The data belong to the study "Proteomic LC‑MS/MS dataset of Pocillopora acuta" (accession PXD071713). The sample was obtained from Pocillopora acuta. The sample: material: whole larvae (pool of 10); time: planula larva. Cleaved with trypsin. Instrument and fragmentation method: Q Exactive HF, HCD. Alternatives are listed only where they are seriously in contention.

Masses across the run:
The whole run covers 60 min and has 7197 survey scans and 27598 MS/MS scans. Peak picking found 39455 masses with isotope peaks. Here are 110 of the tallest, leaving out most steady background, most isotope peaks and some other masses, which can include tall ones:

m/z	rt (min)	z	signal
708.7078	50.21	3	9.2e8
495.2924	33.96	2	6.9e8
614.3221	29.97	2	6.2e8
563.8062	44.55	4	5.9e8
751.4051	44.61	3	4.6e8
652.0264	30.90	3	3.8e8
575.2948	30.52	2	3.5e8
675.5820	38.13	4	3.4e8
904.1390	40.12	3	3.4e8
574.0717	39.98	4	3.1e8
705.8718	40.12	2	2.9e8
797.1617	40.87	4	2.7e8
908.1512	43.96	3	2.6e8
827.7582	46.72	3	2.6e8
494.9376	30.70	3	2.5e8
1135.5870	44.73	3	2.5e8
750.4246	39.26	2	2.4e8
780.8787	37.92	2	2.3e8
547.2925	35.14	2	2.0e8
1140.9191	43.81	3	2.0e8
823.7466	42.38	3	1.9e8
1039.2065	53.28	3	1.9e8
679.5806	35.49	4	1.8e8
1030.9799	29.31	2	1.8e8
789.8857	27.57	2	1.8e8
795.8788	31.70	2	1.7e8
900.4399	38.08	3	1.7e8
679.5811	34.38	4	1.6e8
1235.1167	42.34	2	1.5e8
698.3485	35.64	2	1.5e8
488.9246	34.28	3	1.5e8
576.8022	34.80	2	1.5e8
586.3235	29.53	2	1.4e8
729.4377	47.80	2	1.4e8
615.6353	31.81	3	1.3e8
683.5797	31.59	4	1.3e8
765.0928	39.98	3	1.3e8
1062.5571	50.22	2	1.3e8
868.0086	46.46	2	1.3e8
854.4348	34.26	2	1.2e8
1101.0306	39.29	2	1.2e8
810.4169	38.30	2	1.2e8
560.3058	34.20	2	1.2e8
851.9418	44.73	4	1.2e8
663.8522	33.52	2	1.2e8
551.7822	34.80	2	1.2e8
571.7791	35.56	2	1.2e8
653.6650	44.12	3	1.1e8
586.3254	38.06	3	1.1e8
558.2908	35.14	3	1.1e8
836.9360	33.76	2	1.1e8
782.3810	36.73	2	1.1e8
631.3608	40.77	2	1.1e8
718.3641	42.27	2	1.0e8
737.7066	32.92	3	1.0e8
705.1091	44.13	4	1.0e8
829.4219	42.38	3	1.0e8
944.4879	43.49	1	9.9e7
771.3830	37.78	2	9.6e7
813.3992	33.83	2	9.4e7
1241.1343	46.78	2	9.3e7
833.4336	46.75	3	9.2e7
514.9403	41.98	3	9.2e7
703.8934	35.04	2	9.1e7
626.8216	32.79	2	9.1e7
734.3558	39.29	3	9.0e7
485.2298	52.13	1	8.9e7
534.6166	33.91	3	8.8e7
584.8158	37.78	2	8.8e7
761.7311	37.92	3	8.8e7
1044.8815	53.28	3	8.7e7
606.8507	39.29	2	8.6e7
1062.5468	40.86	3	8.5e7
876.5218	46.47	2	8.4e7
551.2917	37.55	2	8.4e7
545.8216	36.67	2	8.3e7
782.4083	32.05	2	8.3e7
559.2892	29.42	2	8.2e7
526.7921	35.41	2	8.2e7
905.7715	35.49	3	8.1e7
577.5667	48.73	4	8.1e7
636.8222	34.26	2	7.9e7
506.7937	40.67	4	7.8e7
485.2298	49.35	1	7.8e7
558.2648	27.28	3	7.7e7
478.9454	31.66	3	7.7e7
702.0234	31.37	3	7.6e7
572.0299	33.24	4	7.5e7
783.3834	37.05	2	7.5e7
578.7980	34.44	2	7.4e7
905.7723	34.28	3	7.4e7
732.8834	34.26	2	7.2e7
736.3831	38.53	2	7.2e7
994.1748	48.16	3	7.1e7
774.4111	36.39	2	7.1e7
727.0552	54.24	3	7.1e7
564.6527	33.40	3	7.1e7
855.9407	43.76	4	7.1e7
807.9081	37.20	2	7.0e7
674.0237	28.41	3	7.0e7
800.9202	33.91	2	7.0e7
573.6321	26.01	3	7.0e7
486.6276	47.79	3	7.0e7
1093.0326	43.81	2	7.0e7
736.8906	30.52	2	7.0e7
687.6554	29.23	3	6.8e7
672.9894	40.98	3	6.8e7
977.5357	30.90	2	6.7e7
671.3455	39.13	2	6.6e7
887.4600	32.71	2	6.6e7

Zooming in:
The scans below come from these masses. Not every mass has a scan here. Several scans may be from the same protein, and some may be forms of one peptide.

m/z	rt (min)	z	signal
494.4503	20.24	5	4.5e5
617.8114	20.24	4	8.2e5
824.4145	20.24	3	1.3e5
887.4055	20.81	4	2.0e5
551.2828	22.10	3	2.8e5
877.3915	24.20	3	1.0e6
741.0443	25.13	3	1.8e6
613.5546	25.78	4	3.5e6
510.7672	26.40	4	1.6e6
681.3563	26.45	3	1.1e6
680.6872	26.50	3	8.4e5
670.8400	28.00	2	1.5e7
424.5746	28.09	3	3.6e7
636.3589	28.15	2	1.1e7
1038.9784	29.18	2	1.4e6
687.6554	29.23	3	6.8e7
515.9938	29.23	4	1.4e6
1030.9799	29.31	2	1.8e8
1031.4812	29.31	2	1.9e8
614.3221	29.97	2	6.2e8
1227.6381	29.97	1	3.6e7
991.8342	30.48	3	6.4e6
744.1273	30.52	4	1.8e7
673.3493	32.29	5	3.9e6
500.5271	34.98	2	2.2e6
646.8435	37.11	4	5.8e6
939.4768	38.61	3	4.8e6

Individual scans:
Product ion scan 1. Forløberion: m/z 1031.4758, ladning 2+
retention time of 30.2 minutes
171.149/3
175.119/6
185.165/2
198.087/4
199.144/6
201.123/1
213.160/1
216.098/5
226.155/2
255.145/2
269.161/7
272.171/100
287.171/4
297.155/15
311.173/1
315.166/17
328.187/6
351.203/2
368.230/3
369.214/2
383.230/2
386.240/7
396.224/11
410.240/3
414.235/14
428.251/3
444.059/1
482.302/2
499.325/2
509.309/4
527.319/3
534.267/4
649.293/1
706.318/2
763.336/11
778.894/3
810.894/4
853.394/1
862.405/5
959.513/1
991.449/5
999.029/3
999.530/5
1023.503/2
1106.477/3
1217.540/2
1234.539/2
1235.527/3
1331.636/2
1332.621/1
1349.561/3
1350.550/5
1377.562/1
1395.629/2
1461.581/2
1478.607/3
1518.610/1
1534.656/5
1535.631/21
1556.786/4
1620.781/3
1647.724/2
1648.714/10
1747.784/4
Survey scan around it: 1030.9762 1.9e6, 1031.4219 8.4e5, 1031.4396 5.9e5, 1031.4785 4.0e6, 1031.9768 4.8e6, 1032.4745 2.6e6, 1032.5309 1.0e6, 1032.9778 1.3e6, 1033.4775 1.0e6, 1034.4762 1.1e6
Best hit: GGTVVIGQDQ(+0.98)DEVGGDFDPR [likely, 75%] or GGTVVIGQ(+0.98)DQDEVGGDFDPR [unlikely, 20%]
The fragments leave the site open.
Ion assignments, assuming the first:
  175.119 y1
  272.171 y2
  534.267 y4
  649.293 y5
  706.318 y6
  763.336 y7
  862.405 y8
  991.449 y9
  1106.477 y10
  1235.527 y11
  1350.550 y12
  1478.607 y13
  1535.631 y14
  1648.714 y15
  1747.784 y16
  216.098 b3
  315.166 b4
  414.235 b5
  527.319 b6
  255.145 y2-NH3
  1461.581 y13-NH3
  1518.610 y14-NH3
  198.087 b3-H2O
  297.155 b4-H2O
  396.224 b5-H2O
  509.309 b6-H2O
  1395.629 b15-H2O
  287.171 a4
  386.240 a5
  499.325 a6
  171.149 VV-CO internal
  185.165 VI-CO internal
  199.144 VV internal
  201.123 TV internal
  213.160 VI internal

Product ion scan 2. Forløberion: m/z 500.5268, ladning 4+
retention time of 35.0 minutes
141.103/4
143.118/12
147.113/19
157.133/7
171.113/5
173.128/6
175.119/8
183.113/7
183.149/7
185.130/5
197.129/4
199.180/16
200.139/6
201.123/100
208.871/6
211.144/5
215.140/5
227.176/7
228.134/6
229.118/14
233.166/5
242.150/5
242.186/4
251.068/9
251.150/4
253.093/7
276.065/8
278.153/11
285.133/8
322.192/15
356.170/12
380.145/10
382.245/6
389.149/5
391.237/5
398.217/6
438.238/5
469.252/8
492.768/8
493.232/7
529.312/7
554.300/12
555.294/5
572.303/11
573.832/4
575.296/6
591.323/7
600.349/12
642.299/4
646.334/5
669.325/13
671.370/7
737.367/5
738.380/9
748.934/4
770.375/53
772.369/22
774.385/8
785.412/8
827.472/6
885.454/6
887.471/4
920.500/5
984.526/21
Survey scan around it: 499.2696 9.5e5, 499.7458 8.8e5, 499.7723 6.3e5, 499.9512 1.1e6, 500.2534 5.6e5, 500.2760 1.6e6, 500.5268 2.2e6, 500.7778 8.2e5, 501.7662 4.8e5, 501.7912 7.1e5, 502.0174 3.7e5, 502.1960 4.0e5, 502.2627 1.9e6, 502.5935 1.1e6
Best hit: LC(+57.02)DLGTIKIPLQAHFGSK at M+1 [probable, 90%]
Ion assignments:
  147.113 y1
  438.238 y4
  575.296 y5
  646.334 y6
  774.385 y7
  887.471 y8
  984.526 y9
  492.768 y9++
  748.934 y14++
  389.149 b3
  642.299 b6-H2O

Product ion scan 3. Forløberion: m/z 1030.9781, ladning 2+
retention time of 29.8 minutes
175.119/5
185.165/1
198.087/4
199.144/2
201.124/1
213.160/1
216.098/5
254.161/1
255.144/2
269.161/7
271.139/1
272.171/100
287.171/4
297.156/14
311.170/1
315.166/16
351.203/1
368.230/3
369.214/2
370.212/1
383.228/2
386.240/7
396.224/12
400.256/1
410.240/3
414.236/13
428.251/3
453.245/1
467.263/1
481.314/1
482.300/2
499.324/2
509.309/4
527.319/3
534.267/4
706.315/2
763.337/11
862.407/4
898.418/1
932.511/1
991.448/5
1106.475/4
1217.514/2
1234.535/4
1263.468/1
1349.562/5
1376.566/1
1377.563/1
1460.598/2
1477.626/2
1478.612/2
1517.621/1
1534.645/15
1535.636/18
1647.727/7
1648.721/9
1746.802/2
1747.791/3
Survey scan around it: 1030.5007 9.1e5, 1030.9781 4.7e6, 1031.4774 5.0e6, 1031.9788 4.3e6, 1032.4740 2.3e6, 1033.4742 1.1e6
Best hit: GGTVVIGQDQDEVGGDFDPR [confident, 99%]
Ion assignments:
  175.119 y1
  272.171 y2
  534.267 y4
  706.315 y6
  763.337 y7
  862.407 y8
  991.448 y9
  1106.475 y10
  1234.535 y11
  1349.562 y12
  1477.626 y13
  1534.645 y14
  1647.727 y15
  1746.802 y16
  216.098 b3
  315.166 b4
  414.236 b5
  527.319 b6
  254.161 y2-H2O
  255.144 y2-NH3
  1217.514 y11-NH3
  1460.598 y13-NH3
  1517.621 y14-NH3
  198.087 b3-H2O
  297.156 b4-H2O
  396.224 b5-H2O
  509.309 b6-H2O
  287.171 a4
  386.240 a5
  499.324 a6
  185.165 VI-CO internal
  199.144 VV internal
  201.124 TV internal
  213.160 VI internal
  1535.636 y14 isotope
  1648.721 y15 isotope
  1747.791 y16 isotope

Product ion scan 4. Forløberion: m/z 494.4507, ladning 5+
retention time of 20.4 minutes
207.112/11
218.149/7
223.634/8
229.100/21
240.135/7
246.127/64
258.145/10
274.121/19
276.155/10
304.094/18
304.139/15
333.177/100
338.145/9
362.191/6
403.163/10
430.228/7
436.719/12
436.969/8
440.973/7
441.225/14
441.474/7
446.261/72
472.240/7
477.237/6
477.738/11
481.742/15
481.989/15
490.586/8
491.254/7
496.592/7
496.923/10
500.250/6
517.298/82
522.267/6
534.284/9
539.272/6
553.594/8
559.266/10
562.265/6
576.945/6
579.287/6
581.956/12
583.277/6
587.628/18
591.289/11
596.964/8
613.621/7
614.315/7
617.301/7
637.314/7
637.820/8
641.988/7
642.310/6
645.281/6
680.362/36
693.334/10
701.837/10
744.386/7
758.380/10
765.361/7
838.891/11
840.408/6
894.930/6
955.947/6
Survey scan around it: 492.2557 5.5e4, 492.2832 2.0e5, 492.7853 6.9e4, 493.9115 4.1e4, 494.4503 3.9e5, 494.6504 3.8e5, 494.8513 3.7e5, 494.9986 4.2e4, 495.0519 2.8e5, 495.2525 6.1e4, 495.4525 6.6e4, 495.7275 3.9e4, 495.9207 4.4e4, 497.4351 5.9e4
Best hit: C(+57.02)LEAHEIGKHNKEEIYAIGEK [probable, 90%]
Ion assignments:
  276.155 y2
  333.177 y3
  446.261 y4
  223.634 y4++
  517.298 y5
  680.362 y6
  274.121 b2
  403.163 b3
  559.266 b14+++
  894.930 b15++
  596.964 b15+++
  258.145 y2-H2O
  765.361 b13-NH3++
  246.127 a2
  338.145 EAH internal
  477.237 EIYA internal

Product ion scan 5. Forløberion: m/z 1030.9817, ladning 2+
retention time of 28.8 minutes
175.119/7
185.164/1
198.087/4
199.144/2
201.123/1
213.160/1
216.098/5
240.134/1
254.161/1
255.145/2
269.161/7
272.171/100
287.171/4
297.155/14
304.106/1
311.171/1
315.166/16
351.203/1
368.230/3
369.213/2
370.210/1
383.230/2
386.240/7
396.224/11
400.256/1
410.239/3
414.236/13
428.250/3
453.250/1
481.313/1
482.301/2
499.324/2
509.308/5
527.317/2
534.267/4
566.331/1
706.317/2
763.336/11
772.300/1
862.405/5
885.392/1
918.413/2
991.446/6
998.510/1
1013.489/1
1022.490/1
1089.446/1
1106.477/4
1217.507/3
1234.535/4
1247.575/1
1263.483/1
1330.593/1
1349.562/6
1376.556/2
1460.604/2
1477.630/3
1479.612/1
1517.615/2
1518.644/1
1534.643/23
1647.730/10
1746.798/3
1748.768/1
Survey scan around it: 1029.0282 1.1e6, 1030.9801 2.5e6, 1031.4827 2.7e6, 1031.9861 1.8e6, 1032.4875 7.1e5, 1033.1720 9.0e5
Same precursor as scan 3. Recurring here: scan 3's y9, y10, y11, y12, y13, y14, y15 and y16.
Best hit: GGTVVIGQDQDEVGGDFDPR [confident, 99%]
Ion assignments:
  175.119 y1
  272.171 y2
  534.267 y4
  706.317 y6
  763.336 y7
  862.405 y8
  991.446 y9
  1106.477 y10
  1234.535 y11
  1349.562 y12
  1477.630 y13
  1534.643 y14
  1647.730 y15
  1746.798 y16
  216.098 b3
  315.166 b4
  414.236 b5
  527.317 b6
  254.161 y2-H2O
  255.145 y2-NH3
  1089.446 y10-NH3
  1217.507 y11-NH3
  1460.604 y13-NH3
  1517.615 y14-NH3
  198.087 b3-H2O
  297.155 b4-H2O
  396.224 b5-H2O
  509.308 b6-H2O
  566.331 b7-H2O
  287.171 a4
  386.240 a5
  499.324 a6
  185.164 VI-CO internal
  199.144 VV internal
  201.123 TV internal
  213.160 VI internal

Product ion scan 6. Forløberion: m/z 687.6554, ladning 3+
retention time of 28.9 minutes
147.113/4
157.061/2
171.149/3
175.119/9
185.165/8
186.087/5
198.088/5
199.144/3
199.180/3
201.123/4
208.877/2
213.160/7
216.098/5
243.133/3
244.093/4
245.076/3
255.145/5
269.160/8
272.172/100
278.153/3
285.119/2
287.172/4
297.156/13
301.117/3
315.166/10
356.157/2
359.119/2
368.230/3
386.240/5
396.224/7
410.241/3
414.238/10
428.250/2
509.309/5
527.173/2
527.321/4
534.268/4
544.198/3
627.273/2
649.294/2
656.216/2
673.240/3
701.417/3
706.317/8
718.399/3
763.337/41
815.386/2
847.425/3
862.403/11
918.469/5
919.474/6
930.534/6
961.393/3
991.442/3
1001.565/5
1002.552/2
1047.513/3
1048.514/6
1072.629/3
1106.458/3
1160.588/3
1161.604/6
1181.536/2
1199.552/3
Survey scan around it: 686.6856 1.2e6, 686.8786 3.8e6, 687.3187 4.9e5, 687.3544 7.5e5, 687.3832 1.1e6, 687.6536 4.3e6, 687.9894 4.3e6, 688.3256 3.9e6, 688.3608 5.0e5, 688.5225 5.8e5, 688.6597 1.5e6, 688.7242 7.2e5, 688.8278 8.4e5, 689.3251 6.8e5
The same neutral mass as scan 3, at another charge. The peaks in common include that scan's b6, y1, y2, y4, y6, y7, y8 and y9.
Best hit: GGTVVIGQDQDEVGGDFDPR [confident, 99%]
Ion assignments:
  175.119 y1
  272.172 y2
  534.268 y4
  649.294 y5
  706.317 y6
  763.337 y7
  862.403 y8
  991.442 y9
  216.098 b3
  315.166 b4
  414.238 b5
  527.321 b6
  1199.552 b12
  255.145 y2-NH3
  198.088 b3-H2O
  297.156 b4-H2O
  396.224 b5-H2O
  509.309 b6-H2O
  1181.536 b12-H2O
  287.172 a4
  386.240 a5
  171.149 VV-CO internal
  185.165 VI-CO internal
  186.087 GQ internal
  199.144 VV internal
  201.123 TV internal
  213.160 VI internal
  244.093 QD internal
  245.076 DE internal
  359.119 DQD internal

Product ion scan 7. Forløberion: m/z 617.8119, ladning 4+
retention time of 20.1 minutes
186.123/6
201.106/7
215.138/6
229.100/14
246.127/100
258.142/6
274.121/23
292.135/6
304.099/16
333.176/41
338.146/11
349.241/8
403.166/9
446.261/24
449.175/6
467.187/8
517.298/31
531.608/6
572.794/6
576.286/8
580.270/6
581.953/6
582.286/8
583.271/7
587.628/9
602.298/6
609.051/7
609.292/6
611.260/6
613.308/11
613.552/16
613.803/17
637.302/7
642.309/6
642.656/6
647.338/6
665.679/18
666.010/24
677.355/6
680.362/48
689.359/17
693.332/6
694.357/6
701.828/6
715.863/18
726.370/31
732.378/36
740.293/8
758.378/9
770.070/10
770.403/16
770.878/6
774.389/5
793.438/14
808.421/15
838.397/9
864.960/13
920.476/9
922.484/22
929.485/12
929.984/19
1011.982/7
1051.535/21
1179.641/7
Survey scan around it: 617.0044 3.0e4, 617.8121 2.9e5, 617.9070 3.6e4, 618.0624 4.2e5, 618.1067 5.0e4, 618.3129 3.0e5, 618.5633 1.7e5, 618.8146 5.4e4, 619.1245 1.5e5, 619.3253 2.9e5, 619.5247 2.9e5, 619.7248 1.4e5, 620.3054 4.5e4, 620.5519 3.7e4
The same neutral mass as scan 4, at another charge and at about the same time. Recurring here: scan 4's b2, b3, y3, y4, y5 and y6.
Best hit: C(+57.02)LEAHEIGKHNKEEIYAIGEK [confident, 99%]
Ion assignments:
  333.176 y3
  446.261 y4
  517.298 y5
  680.362 y6
  793.438 y7
  922.484 y8
  1051.535 y9
  1179.641 y10
  647.338 y11++
  715.863 y12++
  808.421 y14++
  864.960 y15++
  929.485 y16++
  665.679 y17+++
  689.359 y18+++
  732.378 y19+++
  770.070 y20+++
  274.121 b2
  403.166 b3
  611.260 b5
  740.293 b6
  838.397 b14++
  1011.982 b17++
  258.142 y2-H2O
  920.476 y16-H2O++
  246.127 a2
  613.308 precursor-H2O++++
  613.552 precursor-NH3++++
  186.123 GK internal
  338.146 EAH internal
  467.187 EAHE internal
  613.803 precursor-NH3++++ isotope
  666.010 y17+++ isotope
  770.403 y20+++ isotope
  929.984 y16++ isotope

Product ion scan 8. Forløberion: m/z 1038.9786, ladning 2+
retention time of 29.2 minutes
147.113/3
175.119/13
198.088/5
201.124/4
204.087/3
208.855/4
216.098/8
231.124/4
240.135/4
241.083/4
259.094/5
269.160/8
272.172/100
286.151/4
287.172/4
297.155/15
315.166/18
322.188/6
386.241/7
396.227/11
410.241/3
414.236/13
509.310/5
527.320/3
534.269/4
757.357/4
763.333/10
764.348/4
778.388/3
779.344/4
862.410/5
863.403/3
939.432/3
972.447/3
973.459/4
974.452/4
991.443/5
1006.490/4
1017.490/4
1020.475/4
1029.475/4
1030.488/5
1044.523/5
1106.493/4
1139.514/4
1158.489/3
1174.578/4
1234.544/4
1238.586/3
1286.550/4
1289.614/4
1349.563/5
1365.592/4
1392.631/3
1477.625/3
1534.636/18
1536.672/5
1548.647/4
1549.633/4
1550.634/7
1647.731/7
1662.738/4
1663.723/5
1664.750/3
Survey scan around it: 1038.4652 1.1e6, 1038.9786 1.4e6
Best hit: no peptide assigned

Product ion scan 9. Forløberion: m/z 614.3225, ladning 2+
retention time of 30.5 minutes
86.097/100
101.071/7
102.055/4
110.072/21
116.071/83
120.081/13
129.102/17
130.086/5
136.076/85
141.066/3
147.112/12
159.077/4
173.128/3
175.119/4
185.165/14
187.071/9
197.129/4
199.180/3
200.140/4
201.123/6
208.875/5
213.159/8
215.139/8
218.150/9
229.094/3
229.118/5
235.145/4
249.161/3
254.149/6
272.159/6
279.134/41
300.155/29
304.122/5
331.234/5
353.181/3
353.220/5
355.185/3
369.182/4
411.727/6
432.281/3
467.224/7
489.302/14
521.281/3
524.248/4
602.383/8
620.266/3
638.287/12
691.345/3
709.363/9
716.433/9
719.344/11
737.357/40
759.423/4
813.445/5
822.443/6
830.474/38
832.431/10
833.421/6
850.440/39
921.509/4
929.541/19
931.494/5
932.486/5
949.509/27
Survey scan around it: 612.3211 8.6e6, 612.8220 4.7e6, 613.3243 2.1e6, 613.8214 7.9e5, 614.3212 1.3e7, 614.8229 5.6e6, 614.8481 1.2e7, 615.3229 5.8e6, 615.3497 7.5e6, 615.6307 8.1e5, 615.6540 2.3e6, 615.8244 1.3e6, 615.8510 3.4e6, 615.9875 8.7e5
Best hit: ESLHGNVIVYP [confident, 99%]
Ion assignments:
  116.071 y1
  279.134 y2
  467.224 b4
  524.248 b5
  638.287 b6
  737.357 b7
  369.182 b7++
  850.440 b8
  949.509 b9
  719.344 b7-H2O
  832.431 b8-H2O
  833.421 b8-NH3
  931.494 b9-H2O
  932.486 b9-NH3
  102.055 a1
  709.363 a7
  822.443 a8
  921.509 a9
  173.128 SL-CO internal
  185.165 VI-CO internal
  201.123 SL internal
  213.159 VI internal
  86.097 imm(L/I)
  110.072 imm(H)
  136.076 imm(Y)

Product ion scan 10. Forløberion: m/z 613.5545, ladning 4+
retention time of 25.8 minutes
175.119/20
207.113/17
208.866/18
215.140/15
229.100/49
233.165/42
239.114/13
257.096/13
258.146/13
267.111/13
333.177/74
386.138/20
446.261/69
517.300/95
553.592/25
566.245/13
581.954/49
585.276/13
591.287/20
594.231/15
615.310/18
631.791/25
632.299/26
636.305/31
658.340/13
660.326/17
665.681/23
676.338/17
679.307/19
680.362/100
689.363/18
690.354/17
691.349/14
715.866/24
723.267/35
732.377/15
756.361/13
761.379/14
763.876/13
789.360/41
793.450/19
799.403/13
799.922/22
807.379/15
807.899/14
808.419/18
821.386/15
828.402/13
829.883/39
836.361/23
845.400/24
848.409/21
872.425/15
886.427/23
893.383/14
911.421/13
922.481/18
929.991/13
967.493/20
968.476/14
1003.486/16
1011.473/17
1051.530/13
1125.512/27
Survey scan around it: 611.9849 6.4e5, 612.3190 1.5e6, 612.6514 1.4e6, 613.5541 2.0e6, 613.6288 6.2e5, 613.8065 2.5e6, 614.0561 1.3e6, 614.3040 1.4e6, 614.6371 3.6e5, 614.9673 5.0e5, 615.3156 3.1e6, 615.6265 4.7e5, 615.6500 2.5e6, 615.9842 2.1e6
Relative to scan 4, the neutral mass is about 17.03 Da lighter. Shared peaks include that scan's y3, y4, y5 and y6. Moved by the same mass, divided by the ion's charge: that scan's b2 to 257.096, b3 to 386.138, b14+++ to 553.592, b15++ to 886.427, b15+++ to 591.287.
Best hit: C(+39.99)LEAHEIGKHNKEEIYAIGEK [likely, 75%]
Ion assignments:
  333.177 y3
  446.261 y4
  517.300 y5
  680.362 y6
  793.450 y7
  922.481 y8
  1051.530 y9
  715.866 y12++
  808.419 y14++
  665.681 y17+++
  689.363 y18+++
  732.377 y19+++
  257.096 b2
  386.138 b3
  594.231 b5
  836.361 b7
  893.383 b8
  829.883 b14++
  553.592 b14+++
  886.427 b15++
  591.287 b15+++
  1003.486 b17++
  258.146 y2-H2O
  799.922 y14-NH3++
  756.361 b13-H2O++
  229.100 a2
  239.114 HE-CO internal
  267.111 HE internal

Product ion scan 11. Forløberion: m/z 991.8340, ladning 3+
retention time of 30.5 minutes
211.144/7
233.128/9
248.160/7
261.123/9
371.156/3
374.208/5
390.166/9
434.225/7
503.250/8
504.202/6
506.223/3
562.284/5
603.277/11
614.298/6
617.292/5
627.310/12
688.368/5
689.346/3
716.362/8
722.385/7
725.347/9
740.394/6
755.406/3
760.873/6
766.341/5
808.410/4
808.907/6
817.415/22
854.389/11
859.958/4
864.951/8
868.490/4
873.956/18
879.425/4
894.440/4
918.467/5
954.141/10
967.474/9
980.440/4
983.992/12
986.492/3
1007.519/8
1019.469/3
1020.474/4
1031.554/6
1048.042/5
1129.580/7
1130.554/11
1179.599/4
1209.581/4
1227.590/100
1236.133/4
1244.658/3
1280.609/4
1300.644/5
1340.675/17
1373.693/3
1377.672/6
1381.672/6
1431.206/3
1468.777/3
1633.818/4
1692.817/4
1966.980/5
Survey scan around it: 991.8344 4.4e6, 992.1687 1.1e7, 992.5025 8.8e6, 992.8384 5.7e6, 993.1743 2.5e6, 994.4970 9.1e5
Best hit: IPYENVYKPGTDQKLPYIEYQGETK [confident, 99%]
Ion assignments:
  248.160 y2
  434.225 y4
  562.284 y5
  725.347 y6
  854.389 y7
  967.474 y8
  1227.590 y10
  614.298 y10++
  1340.675 y11
  1468.777 y12
  1966.980 y17
  983.992 y17++
  1048.042 y18++
  1129.580 y19++
  1236.133 y21++
  1300.644 y22++
  954.141 y24+++
  211.144 b2
  374.208 b3
  503.250 b4
  617.292 b5
  716.362 b6
  879.425 b7
  1007.519 b8
  1377.672 b12
  1633.818 b14
  817.415 b14++
  873.956 b15++
  1209.581 y10-H2O
  808.410 b14-H2O++
  808.907 b14-NH3++
  864.951 b15-H2O++
  688.368 a6
  233.128 PY-CO internal
  261.123 PY internal
  371.156 PGTD internal
  390.166 PYE internal
  506.223 YENV internal
  603.277 PYENV internal
  627.310 PGTDQK internal
  766.341 PYENVY internal

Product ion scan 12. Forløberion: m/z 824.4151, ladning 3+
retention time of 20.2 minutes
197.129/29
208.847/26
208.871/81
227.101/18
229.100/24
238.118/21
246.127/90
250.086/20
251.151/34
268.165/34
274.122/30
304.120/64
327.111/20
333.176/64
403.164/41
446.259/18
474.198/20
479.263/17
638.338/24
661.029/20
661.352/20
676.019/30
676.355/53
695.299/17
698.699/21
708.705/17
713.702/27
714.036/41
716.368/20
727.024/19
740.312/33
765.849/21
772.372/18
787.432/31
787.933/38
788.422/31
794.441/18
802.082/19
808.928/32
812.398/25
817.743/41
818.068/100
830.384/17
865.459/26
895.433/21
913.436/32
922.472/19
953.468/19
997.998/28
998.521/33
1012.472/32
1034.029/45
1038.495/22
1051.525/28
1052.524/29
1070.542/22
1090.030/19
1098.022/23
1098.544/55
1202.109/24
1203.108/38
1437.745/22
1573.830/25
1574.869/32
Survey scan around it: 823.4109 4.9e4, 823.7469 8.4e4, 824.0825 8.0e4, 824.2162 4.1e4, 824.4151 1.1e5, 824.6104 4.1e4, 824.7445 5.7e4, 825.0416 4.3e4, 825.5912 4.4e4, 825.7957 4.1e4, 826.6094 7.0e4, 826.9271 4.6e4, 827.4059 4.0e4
Best hit: C(+57.02)LEAHEIGKHN(+0.98)KEEIYAIGEK at M+2 [probable, 90%]
Ion assignments:
  333.176 y3
  446.259 y4
  922.472 y8
  1051.525 y9
  716.368 y12++
  808.928 y14++
  865.459 y15++
  998.521 y17++
  1034.029 y18++
  1098.544 y19++
  274.122 b2
  403.164 b3
  474.198 b4
  740.312 b6
  1038.495 b9
  895.433 b15++
  1012.472 b17++
  1090.030 y19-NH3++
  765.849 b13-NH3++
  830.384 b14-NH3++
  246.127 a2
  817.743 precursor-H2O+++
  818.068 precursor-NH3+++
  1052.524 y9 isotope

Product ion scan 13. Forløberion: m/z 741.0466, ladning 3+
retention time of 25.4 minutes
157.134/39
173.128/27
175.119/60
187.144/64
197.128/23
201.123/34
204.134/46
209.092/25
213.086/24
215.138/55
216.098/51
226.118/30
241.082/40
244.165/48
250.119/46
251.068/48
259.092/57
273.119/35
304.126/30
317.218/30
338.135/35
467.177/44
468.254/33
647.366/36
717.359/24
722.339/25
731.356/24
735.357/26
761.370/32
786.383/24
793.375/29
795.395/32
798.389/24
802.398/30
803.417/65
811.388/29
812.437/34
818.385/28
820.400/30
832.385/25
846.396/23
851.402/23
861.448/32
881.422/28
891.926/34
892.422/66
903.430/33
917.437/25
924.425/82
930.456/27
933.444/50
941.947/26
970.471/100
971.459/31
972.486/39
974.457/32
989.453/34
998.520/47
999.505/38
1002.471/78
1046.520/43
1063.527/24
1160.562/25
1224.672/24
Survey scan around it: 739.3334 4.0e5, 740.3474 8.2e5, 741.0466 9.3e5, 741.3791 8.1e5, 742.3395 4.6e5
Best hit: unidentified

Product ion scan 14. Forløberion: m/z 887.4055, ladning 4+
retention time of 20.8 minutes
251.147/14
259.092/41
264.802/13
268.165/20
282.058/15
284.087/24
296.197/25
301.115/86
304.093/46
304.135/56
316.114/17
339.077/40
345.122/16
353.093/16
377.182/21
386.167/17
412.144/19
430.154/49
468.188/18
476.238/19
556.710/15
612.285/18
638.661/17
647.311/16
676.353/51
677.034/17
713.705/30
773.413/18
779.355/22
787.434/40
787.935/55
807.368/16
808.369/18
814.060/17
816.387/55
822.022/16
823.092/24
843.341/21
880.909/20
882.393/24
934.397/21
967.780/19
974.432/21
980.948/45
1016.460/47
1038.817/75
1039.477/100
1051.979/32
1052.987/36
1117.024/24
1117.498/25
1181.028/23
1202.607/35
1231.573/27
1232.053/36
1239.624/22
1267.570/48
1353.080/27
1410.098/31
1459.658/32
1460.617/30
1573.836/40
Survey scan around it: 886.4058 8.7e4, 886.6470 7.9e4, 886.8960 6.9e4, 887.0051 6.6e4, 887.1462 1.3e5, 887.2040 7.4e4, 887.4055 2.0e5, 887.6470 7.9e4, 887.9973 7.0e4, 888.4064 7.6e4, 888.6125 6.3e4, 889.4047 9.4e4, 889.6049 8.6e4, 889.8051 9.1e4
Best hit: NGEEPVVNGDATEEAAAEEPKEQAEESKEEEAK at M+3 [likely, 80%] or NGEEPVVN(+0.98)GDATEEAAAEEPKEQAEESKEEEAK at M+2 [unlikely, 10%]
Deamidation and a 13C precursor both add about 1 Da.
Ion assignments, assuming the first:
  476.238 y4
  816.387 y14++
  880.909 y15++
  980.948 y17++
  1016.460 y18++
  1051.979 y19++
  1181.028 y21++
  1231.573 y22++
  1353.080 y25++
  1410.098 y26++
  1459.658 y27++
  1038.817 y29+++
  301.115 b3
  430.154 b4
  284.087 b3-NH3
  412.144 b4-H2O
  882.393 precursor-NH3++++
  296.197 PVV internal
  316.114 GEE internal
  386.167 VNGD internal

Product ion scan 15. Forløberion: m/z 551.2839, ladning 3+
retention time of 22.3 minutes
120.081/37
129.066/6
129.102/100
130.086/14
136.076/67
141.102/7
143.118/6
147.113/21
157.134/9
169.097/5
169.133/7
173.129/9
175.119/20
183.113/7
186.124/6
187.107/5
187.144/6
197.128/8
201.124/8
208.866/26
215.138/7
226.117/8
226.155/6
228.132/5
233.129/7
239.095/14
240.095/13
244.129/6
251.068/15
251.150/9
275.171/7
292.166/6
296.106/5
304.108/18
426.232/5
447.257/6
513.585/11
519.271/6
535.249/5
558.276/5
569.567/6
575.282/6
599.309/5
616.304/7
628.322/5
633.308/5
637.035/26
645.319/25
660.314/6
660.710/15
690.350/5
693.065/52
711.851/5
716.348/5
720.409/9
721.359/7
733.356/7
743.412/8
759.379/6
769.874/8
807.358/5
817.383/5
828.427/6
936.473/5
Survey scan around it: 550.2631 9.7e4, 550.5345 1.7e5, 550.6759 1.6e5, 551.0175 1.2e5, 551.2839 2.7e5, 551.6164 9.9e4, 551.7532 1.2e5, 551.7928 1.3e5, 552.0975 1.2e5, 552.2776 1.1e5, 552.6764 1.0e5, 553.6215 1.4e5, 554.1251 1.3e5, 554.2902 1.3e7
Compared with scan 11, this peptide measures about 1321.65 Da lighter. Shared peaks include that scan's b6. Shifted by that mass, divided by the ion's charge: scan 11's y17 to 645.319 (y6 here), y24+++ to 513.585 (y13+++ here).
Best hit: IPYENVYKPGTDQK [likely, 80%]
Ion assignments:
  147.113 y1
  275.171 y2
  645.319 y6
  936.473 y8
  721.359 y12++
  769.874 y13++
  513.585 y13+++
  716.348 b6
  129.102 y1-H2O
  130.086 y1-NH3
  136.076 imm(Y)

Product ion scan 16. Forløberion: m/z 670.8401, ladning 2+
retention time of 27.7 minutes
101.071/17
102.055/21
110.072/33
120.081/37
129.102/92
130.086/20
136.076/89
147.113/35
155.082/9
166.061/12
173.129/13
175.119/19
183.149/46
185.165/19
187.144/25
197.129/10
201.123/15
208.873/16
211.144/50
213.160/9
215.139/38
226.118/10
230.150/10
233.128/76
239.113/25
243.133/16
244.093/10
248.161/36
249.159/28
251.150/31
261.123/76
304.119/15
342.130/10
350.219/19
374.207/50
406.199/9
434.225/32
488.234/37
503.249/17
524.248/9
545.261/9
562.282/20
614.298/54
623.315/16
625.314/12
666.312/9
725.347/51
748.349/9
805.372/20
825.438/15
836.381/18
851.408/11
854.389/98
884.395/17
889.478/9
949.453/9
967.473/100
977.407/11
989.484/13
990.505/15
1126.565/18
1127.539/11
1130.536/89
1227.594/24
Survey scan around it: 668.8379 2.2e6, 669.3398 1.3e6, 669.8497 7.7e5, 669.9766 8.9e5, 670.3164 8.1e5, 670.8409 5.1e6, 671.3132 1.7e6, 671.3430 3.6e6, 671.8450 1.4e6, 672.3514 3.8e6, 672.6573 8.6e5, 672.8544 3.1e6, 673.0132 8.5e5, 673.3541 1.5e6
Compared with scan 11, the neutral mass is about 1632.81 Da lighter. Recurring here: that scan's y2, y4, y5, y6, y7, y8, y10 and y10++.
Best hit: LPYIEYQGETK [confident, 99%]
Ion assignments:
  147.113 y1
  248.161 y2
  434.225 y4
  562.282 y5
  725.347 y6
  854.389 y7
  967.473 y8
  1130.536 y9
  1227.594 y10
  614.298 y10++
  211.144 b2
  374.207 b3
  129.102 y1-H2O
  130.086 y1-NH3
  230.150 y2-H2O
  545.261 y5-NH3
  836.381 y7-H2O
  183.149 a2
  215.139 IE-CO internal
  233.128 PY-CO internal
  243.133 IE internal
  261.123 PY internal
  406.199 YIE internal
  503.249 PYIE internal
  666.312 PYIEY internal
  101.071 imm(Q)
  102.055 imm(E)
  136.076 imm(Y)

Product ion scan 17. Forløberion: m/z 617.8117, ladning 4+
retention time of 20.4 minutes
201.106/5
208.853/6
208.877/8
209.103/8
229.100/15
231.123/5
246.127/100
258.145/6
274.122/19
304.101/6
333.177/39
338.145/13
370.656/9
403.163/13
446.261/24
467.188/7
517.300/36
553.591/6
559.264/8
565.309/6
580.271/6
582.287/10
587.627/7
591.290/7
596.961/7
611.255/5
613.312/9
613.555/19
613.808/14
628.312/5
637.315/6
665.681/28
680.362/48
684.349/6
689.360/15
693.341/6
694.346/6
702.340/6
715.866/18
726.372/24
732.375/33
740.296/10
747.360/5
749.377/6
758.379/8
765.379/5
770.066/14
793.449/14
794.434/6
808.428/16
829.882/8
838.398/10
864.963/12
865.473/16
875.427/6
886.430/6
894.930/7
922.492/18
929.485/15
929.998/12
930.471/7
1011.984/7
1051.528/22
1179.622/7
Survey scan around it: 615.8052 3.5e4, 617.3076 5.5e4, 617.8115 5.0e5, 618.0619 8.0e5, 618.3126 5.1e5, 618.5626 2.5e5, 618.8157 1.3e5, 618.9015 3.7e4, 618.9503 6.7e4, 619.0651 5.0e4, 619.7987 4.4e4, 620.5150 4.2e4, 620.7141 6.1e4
The same neutral mass as scan 4, at another charge and at about the same time. The peaks in common include scan 4's b3, b14+++, b15++, b15+++, y3, y4, y5 and y6.
Best hit: C(+57.02)LEAHEIGKHNKEEIYAIGEK [confident, 99%]
Ion assignments:
  333.177 y3
  446.261 y4
  517.300 y5
  680.362 y6
  793.449 y7
  922.492 y8
  1051.528 y9
  1179.622 y10
  715.866 y12++
  808.428 y14++
  864.963 y15++
  929.485 y16++
  665.681 y17+++
  689.360 y18+++
  732.375 y19+++
  770.066 y20+++
  274.122 b2
  403.163 b3
  611.255 b5
  740.296 b6
  370.656 b6++
  838.398 b14++
  559.264 b14+++
  894.930 b15++
  596.961 b15+++
  1011.984 b17++
  258.145 y2-H2O
  829.882 b14-NH3++
  886.430 b15-NH3++
  246.127 a2
  613.312 precursor-H2O++++
  613.555 precursor-NH3++++
  209.103 AH internal
  338.145 EAH internal
  467.188 EAHE internal
  613.808 precursor-NH3++++ isotope

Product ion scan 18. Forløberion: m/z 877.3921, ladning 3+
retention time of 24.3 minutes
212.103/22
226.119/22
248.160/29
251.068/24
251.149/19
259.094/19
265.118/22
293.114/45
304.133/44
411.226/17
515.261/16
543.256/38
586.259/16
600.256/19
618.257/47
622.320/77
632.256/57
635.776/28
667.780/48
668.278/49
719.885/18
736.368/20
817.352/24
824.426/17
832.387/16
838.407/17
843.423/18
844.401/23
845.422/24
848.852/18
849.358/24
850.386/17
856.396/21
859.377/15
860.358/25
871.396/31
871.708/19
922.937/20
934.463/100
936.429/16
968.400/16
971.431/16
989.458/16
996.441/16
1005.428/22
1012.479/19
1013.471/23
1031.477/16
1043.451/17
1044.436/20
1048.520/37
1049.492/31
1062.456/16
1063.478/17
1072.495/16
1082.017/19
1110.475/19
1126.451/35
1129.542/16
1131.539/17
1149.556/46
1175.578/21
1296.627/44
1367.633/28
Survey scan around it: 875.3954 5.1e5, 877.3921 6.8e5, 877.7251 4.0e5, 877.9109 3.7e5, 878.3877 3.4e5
Best hit: YELHM(+15.99)YDTGHAFTNPTNPNYTK [confident, 99%]
Ion assignments:
  248.160 y2
  411.226 y3
  622.320 y5
  736.368 y6
  934.463 y8
  1048.520 y9
  1149.556 y10
  1296.627 y11
  1367.633 y12
  293.114 b2
  543.256 b4
  968.400 b7
  1126.451 b9
  632.256 b10++
  667.780 b11++
  848.852 b14++
  1110.475 b19++
  1031.477 y9-NH3
  1131.539 y10-H2O
  1005.428 b8-CH4SO
  1062.456 b9-CH4SO
  1044.436 b18-H2O++
  265.118 a2
  515.261 a4
  871.396 precursor-H2O+++
  871.708 precursor-NH3+++
  212.103 NP internal
  251.149 LH internal
  668.278 b11++ isotope
  849.358 b14++ isotope

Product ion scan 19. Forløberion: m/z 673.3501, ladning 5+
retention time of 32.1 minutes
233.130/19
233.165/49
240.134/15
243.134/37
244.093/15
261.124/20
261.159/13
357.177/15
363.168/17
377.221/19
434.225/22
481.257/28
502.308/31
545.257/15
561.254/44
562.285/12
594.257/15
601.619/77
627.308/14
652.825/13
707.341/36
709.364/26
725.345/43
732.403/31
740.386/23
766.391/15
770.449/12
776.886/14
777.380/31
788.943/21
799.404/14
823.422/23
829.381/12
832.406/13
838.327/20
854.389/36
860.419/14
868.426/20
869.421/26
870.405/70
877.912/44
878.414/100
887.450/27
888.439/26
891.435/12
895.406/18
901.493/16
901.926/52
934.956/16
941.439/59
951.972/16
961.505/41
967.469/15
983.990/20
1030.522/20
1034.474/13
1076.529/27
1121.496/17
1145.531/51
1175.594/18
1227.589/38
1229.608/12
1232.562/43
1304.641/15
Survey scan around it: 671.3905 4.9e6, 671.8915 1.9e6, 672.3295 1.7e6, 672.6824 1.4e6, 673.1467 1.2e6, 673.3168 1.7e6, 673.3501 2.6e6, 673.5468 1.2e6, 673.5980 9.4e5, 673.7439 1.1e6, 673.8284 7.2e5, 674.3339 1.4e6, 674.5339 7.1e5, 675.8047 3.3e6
Best hit: M(+15.99)LKIPYENVYKPGTDQKLPYIEYQGETK at M+1 [probable, 85%]
Ion assignments:
  434.225 y4
  562.285 y5
  725.345 y6
  854.389 y7
  967.469 y8
  1227.589 y10
  983.990 y17++
  261.124 b2
  502.308 b4
  545.257 y5-NH3
  707.341 y6-H2O
  233.130 a2

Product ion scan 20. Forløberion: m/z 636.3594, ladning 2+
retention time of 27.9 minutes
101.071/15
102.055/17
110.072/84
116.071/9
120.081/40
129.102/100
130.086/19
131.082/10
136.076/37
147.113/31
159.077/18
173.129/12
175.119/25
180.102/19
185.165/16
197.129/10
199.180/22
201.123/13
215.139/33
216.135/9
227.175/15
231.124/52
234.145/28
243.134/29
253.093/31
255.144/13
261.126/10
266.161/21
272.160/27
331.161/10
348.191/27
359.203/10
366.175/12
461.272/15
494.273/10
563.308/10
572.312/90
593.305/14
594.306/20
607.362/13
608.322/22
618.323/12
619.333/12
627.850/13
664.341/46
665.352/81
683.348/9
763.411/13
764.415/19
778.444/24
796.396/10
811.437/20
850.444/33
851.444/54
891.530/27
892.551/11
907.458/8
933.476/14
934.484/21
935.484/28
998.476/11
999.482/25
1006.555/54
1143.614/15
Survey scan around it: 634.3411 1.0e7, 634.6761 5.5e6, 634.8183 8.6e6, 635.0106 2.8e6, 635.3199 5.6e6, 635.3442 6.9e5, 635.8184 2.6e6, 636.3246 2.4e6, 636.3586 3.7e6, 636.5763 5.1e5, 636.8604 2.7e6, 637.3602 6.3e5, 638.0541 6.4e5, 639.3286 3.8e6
Best hit: KHDLIGFLNSK [confident, 99%]
Ion assignments:
  147.113 y1
  234.145 y2
  348.191 y3
  461.272 y4
  778.444 y7
  891.530 y8
  1006.555 y9
  1143.614 y10
  572.312 y10++
  266.161 b2
  494.273 b4
  607.362 b5
  811.437 b7
  563.308 b10++
  129.102 y1-H2O
  130.086 y1-NH3
  216.135 y2-H2O
  331.161 y3-NH3
  627.850 precursor-NH3++
  199.180 LI-CO internal
  227.175 LI internal
  253.093 HD internal
  366.175 HDL internal
  110.072 imm(H)
  120.081 imm(F)

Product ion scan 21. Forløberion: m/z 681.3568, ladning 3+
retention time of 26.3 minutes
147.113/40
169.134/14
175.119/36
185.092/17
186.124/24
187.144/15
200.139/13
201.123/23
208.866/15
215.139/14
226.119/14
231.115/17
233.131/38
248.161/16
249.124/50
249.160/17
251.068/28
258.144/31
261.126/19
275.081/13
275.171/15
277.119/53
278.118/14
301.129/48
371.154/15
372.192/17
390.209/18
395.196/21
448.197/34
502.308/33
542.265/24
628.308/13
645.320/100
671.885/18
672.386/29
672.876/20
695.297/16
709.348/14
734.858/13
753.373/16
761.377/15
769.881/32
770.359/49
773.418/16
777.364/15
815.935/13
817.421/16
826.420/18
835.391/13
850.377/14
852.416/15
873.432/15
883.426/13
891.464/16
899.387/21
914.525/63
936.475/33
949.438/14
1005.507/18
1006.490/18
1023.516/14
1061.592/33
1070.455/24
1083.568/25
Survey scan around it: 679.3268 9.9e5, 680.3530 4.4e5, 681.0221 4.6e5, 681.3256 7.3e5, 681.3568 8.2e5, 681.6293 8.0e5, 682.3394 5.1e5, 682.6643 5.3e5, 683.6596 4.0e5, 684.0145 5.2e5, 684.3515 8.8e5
Best hit: M(+15.99)LKIPYENVYKPGTDQK at M+2 [confident, 99%]
Ion assignments:
  147.113 y1
  275.171 y2
  645.320 y6
  773.418 y7
  936.475 y8
  769.881 y13++
  826.420 y14++
  261.126 b2
  502.308 b4
  891.464 b7
  1005.507 b8
  258.144 y2-NH3
  372.192 b3-NH3
  817.421 b14-NH3++
  233.131 a2
  371.154 PGTD internal

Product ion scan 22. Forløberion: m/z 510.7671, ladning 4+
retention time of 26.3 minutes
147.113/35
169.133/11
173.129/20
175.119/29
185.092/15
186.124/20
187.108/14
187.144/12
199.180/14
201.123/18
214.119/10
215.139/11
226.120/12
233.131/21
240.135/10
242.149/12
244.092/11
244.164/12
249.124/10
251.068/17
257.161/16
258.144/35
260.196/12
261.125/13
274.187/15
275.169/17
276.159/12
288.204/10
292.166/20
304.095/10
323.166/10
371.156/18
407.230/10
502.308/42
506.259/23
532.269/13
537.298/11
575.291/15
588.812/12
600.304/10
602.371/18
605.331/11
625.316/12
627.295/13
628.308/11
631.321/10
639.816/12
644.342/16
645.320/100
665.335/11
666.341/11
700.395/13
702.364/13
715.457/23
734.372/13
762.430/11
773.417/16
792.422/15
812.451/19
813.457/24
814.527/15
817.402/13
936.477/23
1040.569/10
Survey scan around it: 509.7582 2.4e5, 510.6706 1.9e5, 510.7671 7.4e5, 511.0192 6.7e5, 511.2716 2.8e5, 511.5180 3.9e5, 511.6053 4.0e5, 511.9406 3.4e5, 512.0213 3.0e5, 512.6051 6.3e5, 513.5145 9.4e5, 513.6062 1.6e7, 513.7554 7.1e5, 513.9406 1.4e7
Best hit: M(+15.99)LKIPYENVYKPGTDQK [confident, 99%]
Ion assignments:
  147.113 y1
  275.169 y2
  645.320 y6
  323.166 y6++
  773.417 y7
  936.477 y8
  575.291 y10++
  639.816 y11++
  261.125 b2
  502.308 b4
  762.430 b6
  257.161 y2-H2O
  258.144 y2-NH3
  625.316 b10-H2O++
  817.402 b14-NH3++
  233.131 a2
  506.259 precursor-H2O++++
  371.156 PGTD internal

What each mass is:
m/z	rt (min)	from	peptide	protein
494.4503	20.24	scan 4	C(+57.02)LEAHEIGKHNKEEIYAIGEK	GST C-terminal domain-containing protein (A0A3M6USA9)
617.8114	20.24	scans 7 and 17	C(+57.02)LEAHEIGKHNKEEIYAIGEK	GST C-terminal domain-containing protein (A0A3M6USA9)
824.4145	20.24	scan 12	C(+57.02)LEAHEIGKHN(+0.98)KEEIYAIGEK at M+2	GST C-terminal domain-containing protein (A0A3M6USA9)
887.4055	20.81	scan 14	NGEEPVVNGDATEEAAAEEPKEQAEESKEEEAK at M+3 (uncertain)	GST C-terminal domain-containing protein (A0A3M6USA9)
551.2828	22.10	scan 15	IPYENVYKPGTDQK (uncertain)	GST C-terminal domain-containing protein (A0A3M6USA9), if the peptide is right
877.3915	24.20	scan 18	YELHM(+15.99)YDTGHAFTNPTNPNYTK	Dienelactone hydrolase domain-containing protein (A0A3M6U0Y0)
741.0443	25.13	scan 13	unknown	-
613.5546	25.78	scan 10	C(+39.99)LEAHEIGKHNKEEIYAIGEK (uncertain)	GST C-terminal domain-containing protein (A0A3M6USA9), if the peptide is right
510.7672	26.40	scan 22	M(+15.99)LKIPYENVYKPGTDQK	GST C-terminal domain-containing protein (A0A3M6USA9)
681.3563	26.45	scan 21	M(+15.99)LKIPYENVYKPGTDQK at M+2	GST C-terminal domain-containing protein (A0A3M6USA9)
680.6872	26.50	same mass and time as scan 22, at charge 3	M(+15.99)LKIPYENVYKPGTDQK	GST C-terminal domain-containing protein (A0A3M6USA9)
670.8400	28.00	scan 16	LPYIEYQGETK	GST C-terminal domain-containing protein (A0A3M6USA9)
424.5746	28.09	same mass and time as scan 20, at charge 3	KHDLIGFLNSK	GST C-terminal domain-containing protein (A0A3M6USA9)
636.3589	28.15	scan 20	KHDLIGFLNSK	GST C-terminal domain-containing protein (A0A3M6USA9)
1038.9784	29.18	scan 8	unknown	-
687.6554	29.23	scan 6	GGTVVIGQDQDEVGGDFDPR	Pentraxin family member (A0A3M6TF94)
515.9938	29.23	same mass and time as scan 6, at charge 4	GGTVVIGQDQDEVGGDFDPR	Pentraxin family member (A0A3M6TF94)
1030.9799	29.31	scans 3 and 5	GGTVVIGQDQDEVGGDFDPR	Pentraxin family member (A0A3M6TF94)
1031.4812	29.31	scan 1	GGTVVIGQDQ(+0.98)DEVGGDFDPR (site uncertain)	Pentraxin family member (A0A3M6TF94)
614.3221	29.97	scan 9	ESLHGNVIVYP	Pentraxin family member (A0A3M6TF94)
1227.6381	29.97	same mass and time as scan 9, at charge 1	ESLHGNVIVYP	Pentraxin family member (A0A3M6TF94)
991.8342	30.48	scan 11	IPYENVYKPGTDQKLPYIEYQGETK	GST C-terminal domain-containing protein (A0A3M6USA9)
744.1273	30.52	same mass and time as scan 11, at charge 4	IPYENVYKPGTDQKLPYIEYQGETK	GST C-terminal domain-containing protein (A0A3M6USA9)
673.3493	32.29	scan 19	M(+15.99)LKIPYENVYKPGTDQKLPYIEYQGETK at M+1	GST C-terminal domain-containing protein (A0A3M6USA9)
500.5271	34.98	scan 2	LC(+57.02)DLGTIKIPLQAHFGSK at M+1	Dienelactone hydrolase domain-containing protein (A0A3M6U0Y0)
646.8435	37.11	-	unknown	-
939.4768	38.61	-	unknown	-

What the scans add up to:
- Scans 1, 3, 5, 6 and 9: 2 peptides of Pentraxin family member (pdam_00017274, A0A3M6TF94, Pocillopora damicornis). These scans cover residues 168-187 and 233-243 of its 243 residues.
- Scans 2 and 18: 2 peptides of Dienelactone hydrolase domain-containing protein (pdam_00021926, A0A3M6U0Y0, Pocillopora damicornis). These scans cover residues 146-163 and 189-210 of its 229 residues.
- Scans 4, 7, 11, 12, 14, 16, 17, 19, 20, 21 and 22: 7 peptides of GST C-terminal domain-containing protein (pdam_00007188, A0A3M6USA9, Pocillopora damicornis). These scans cover residues 95-133, 203-223 and 350-382 of its 411 residues. Scans 10 and 15 may belong here too.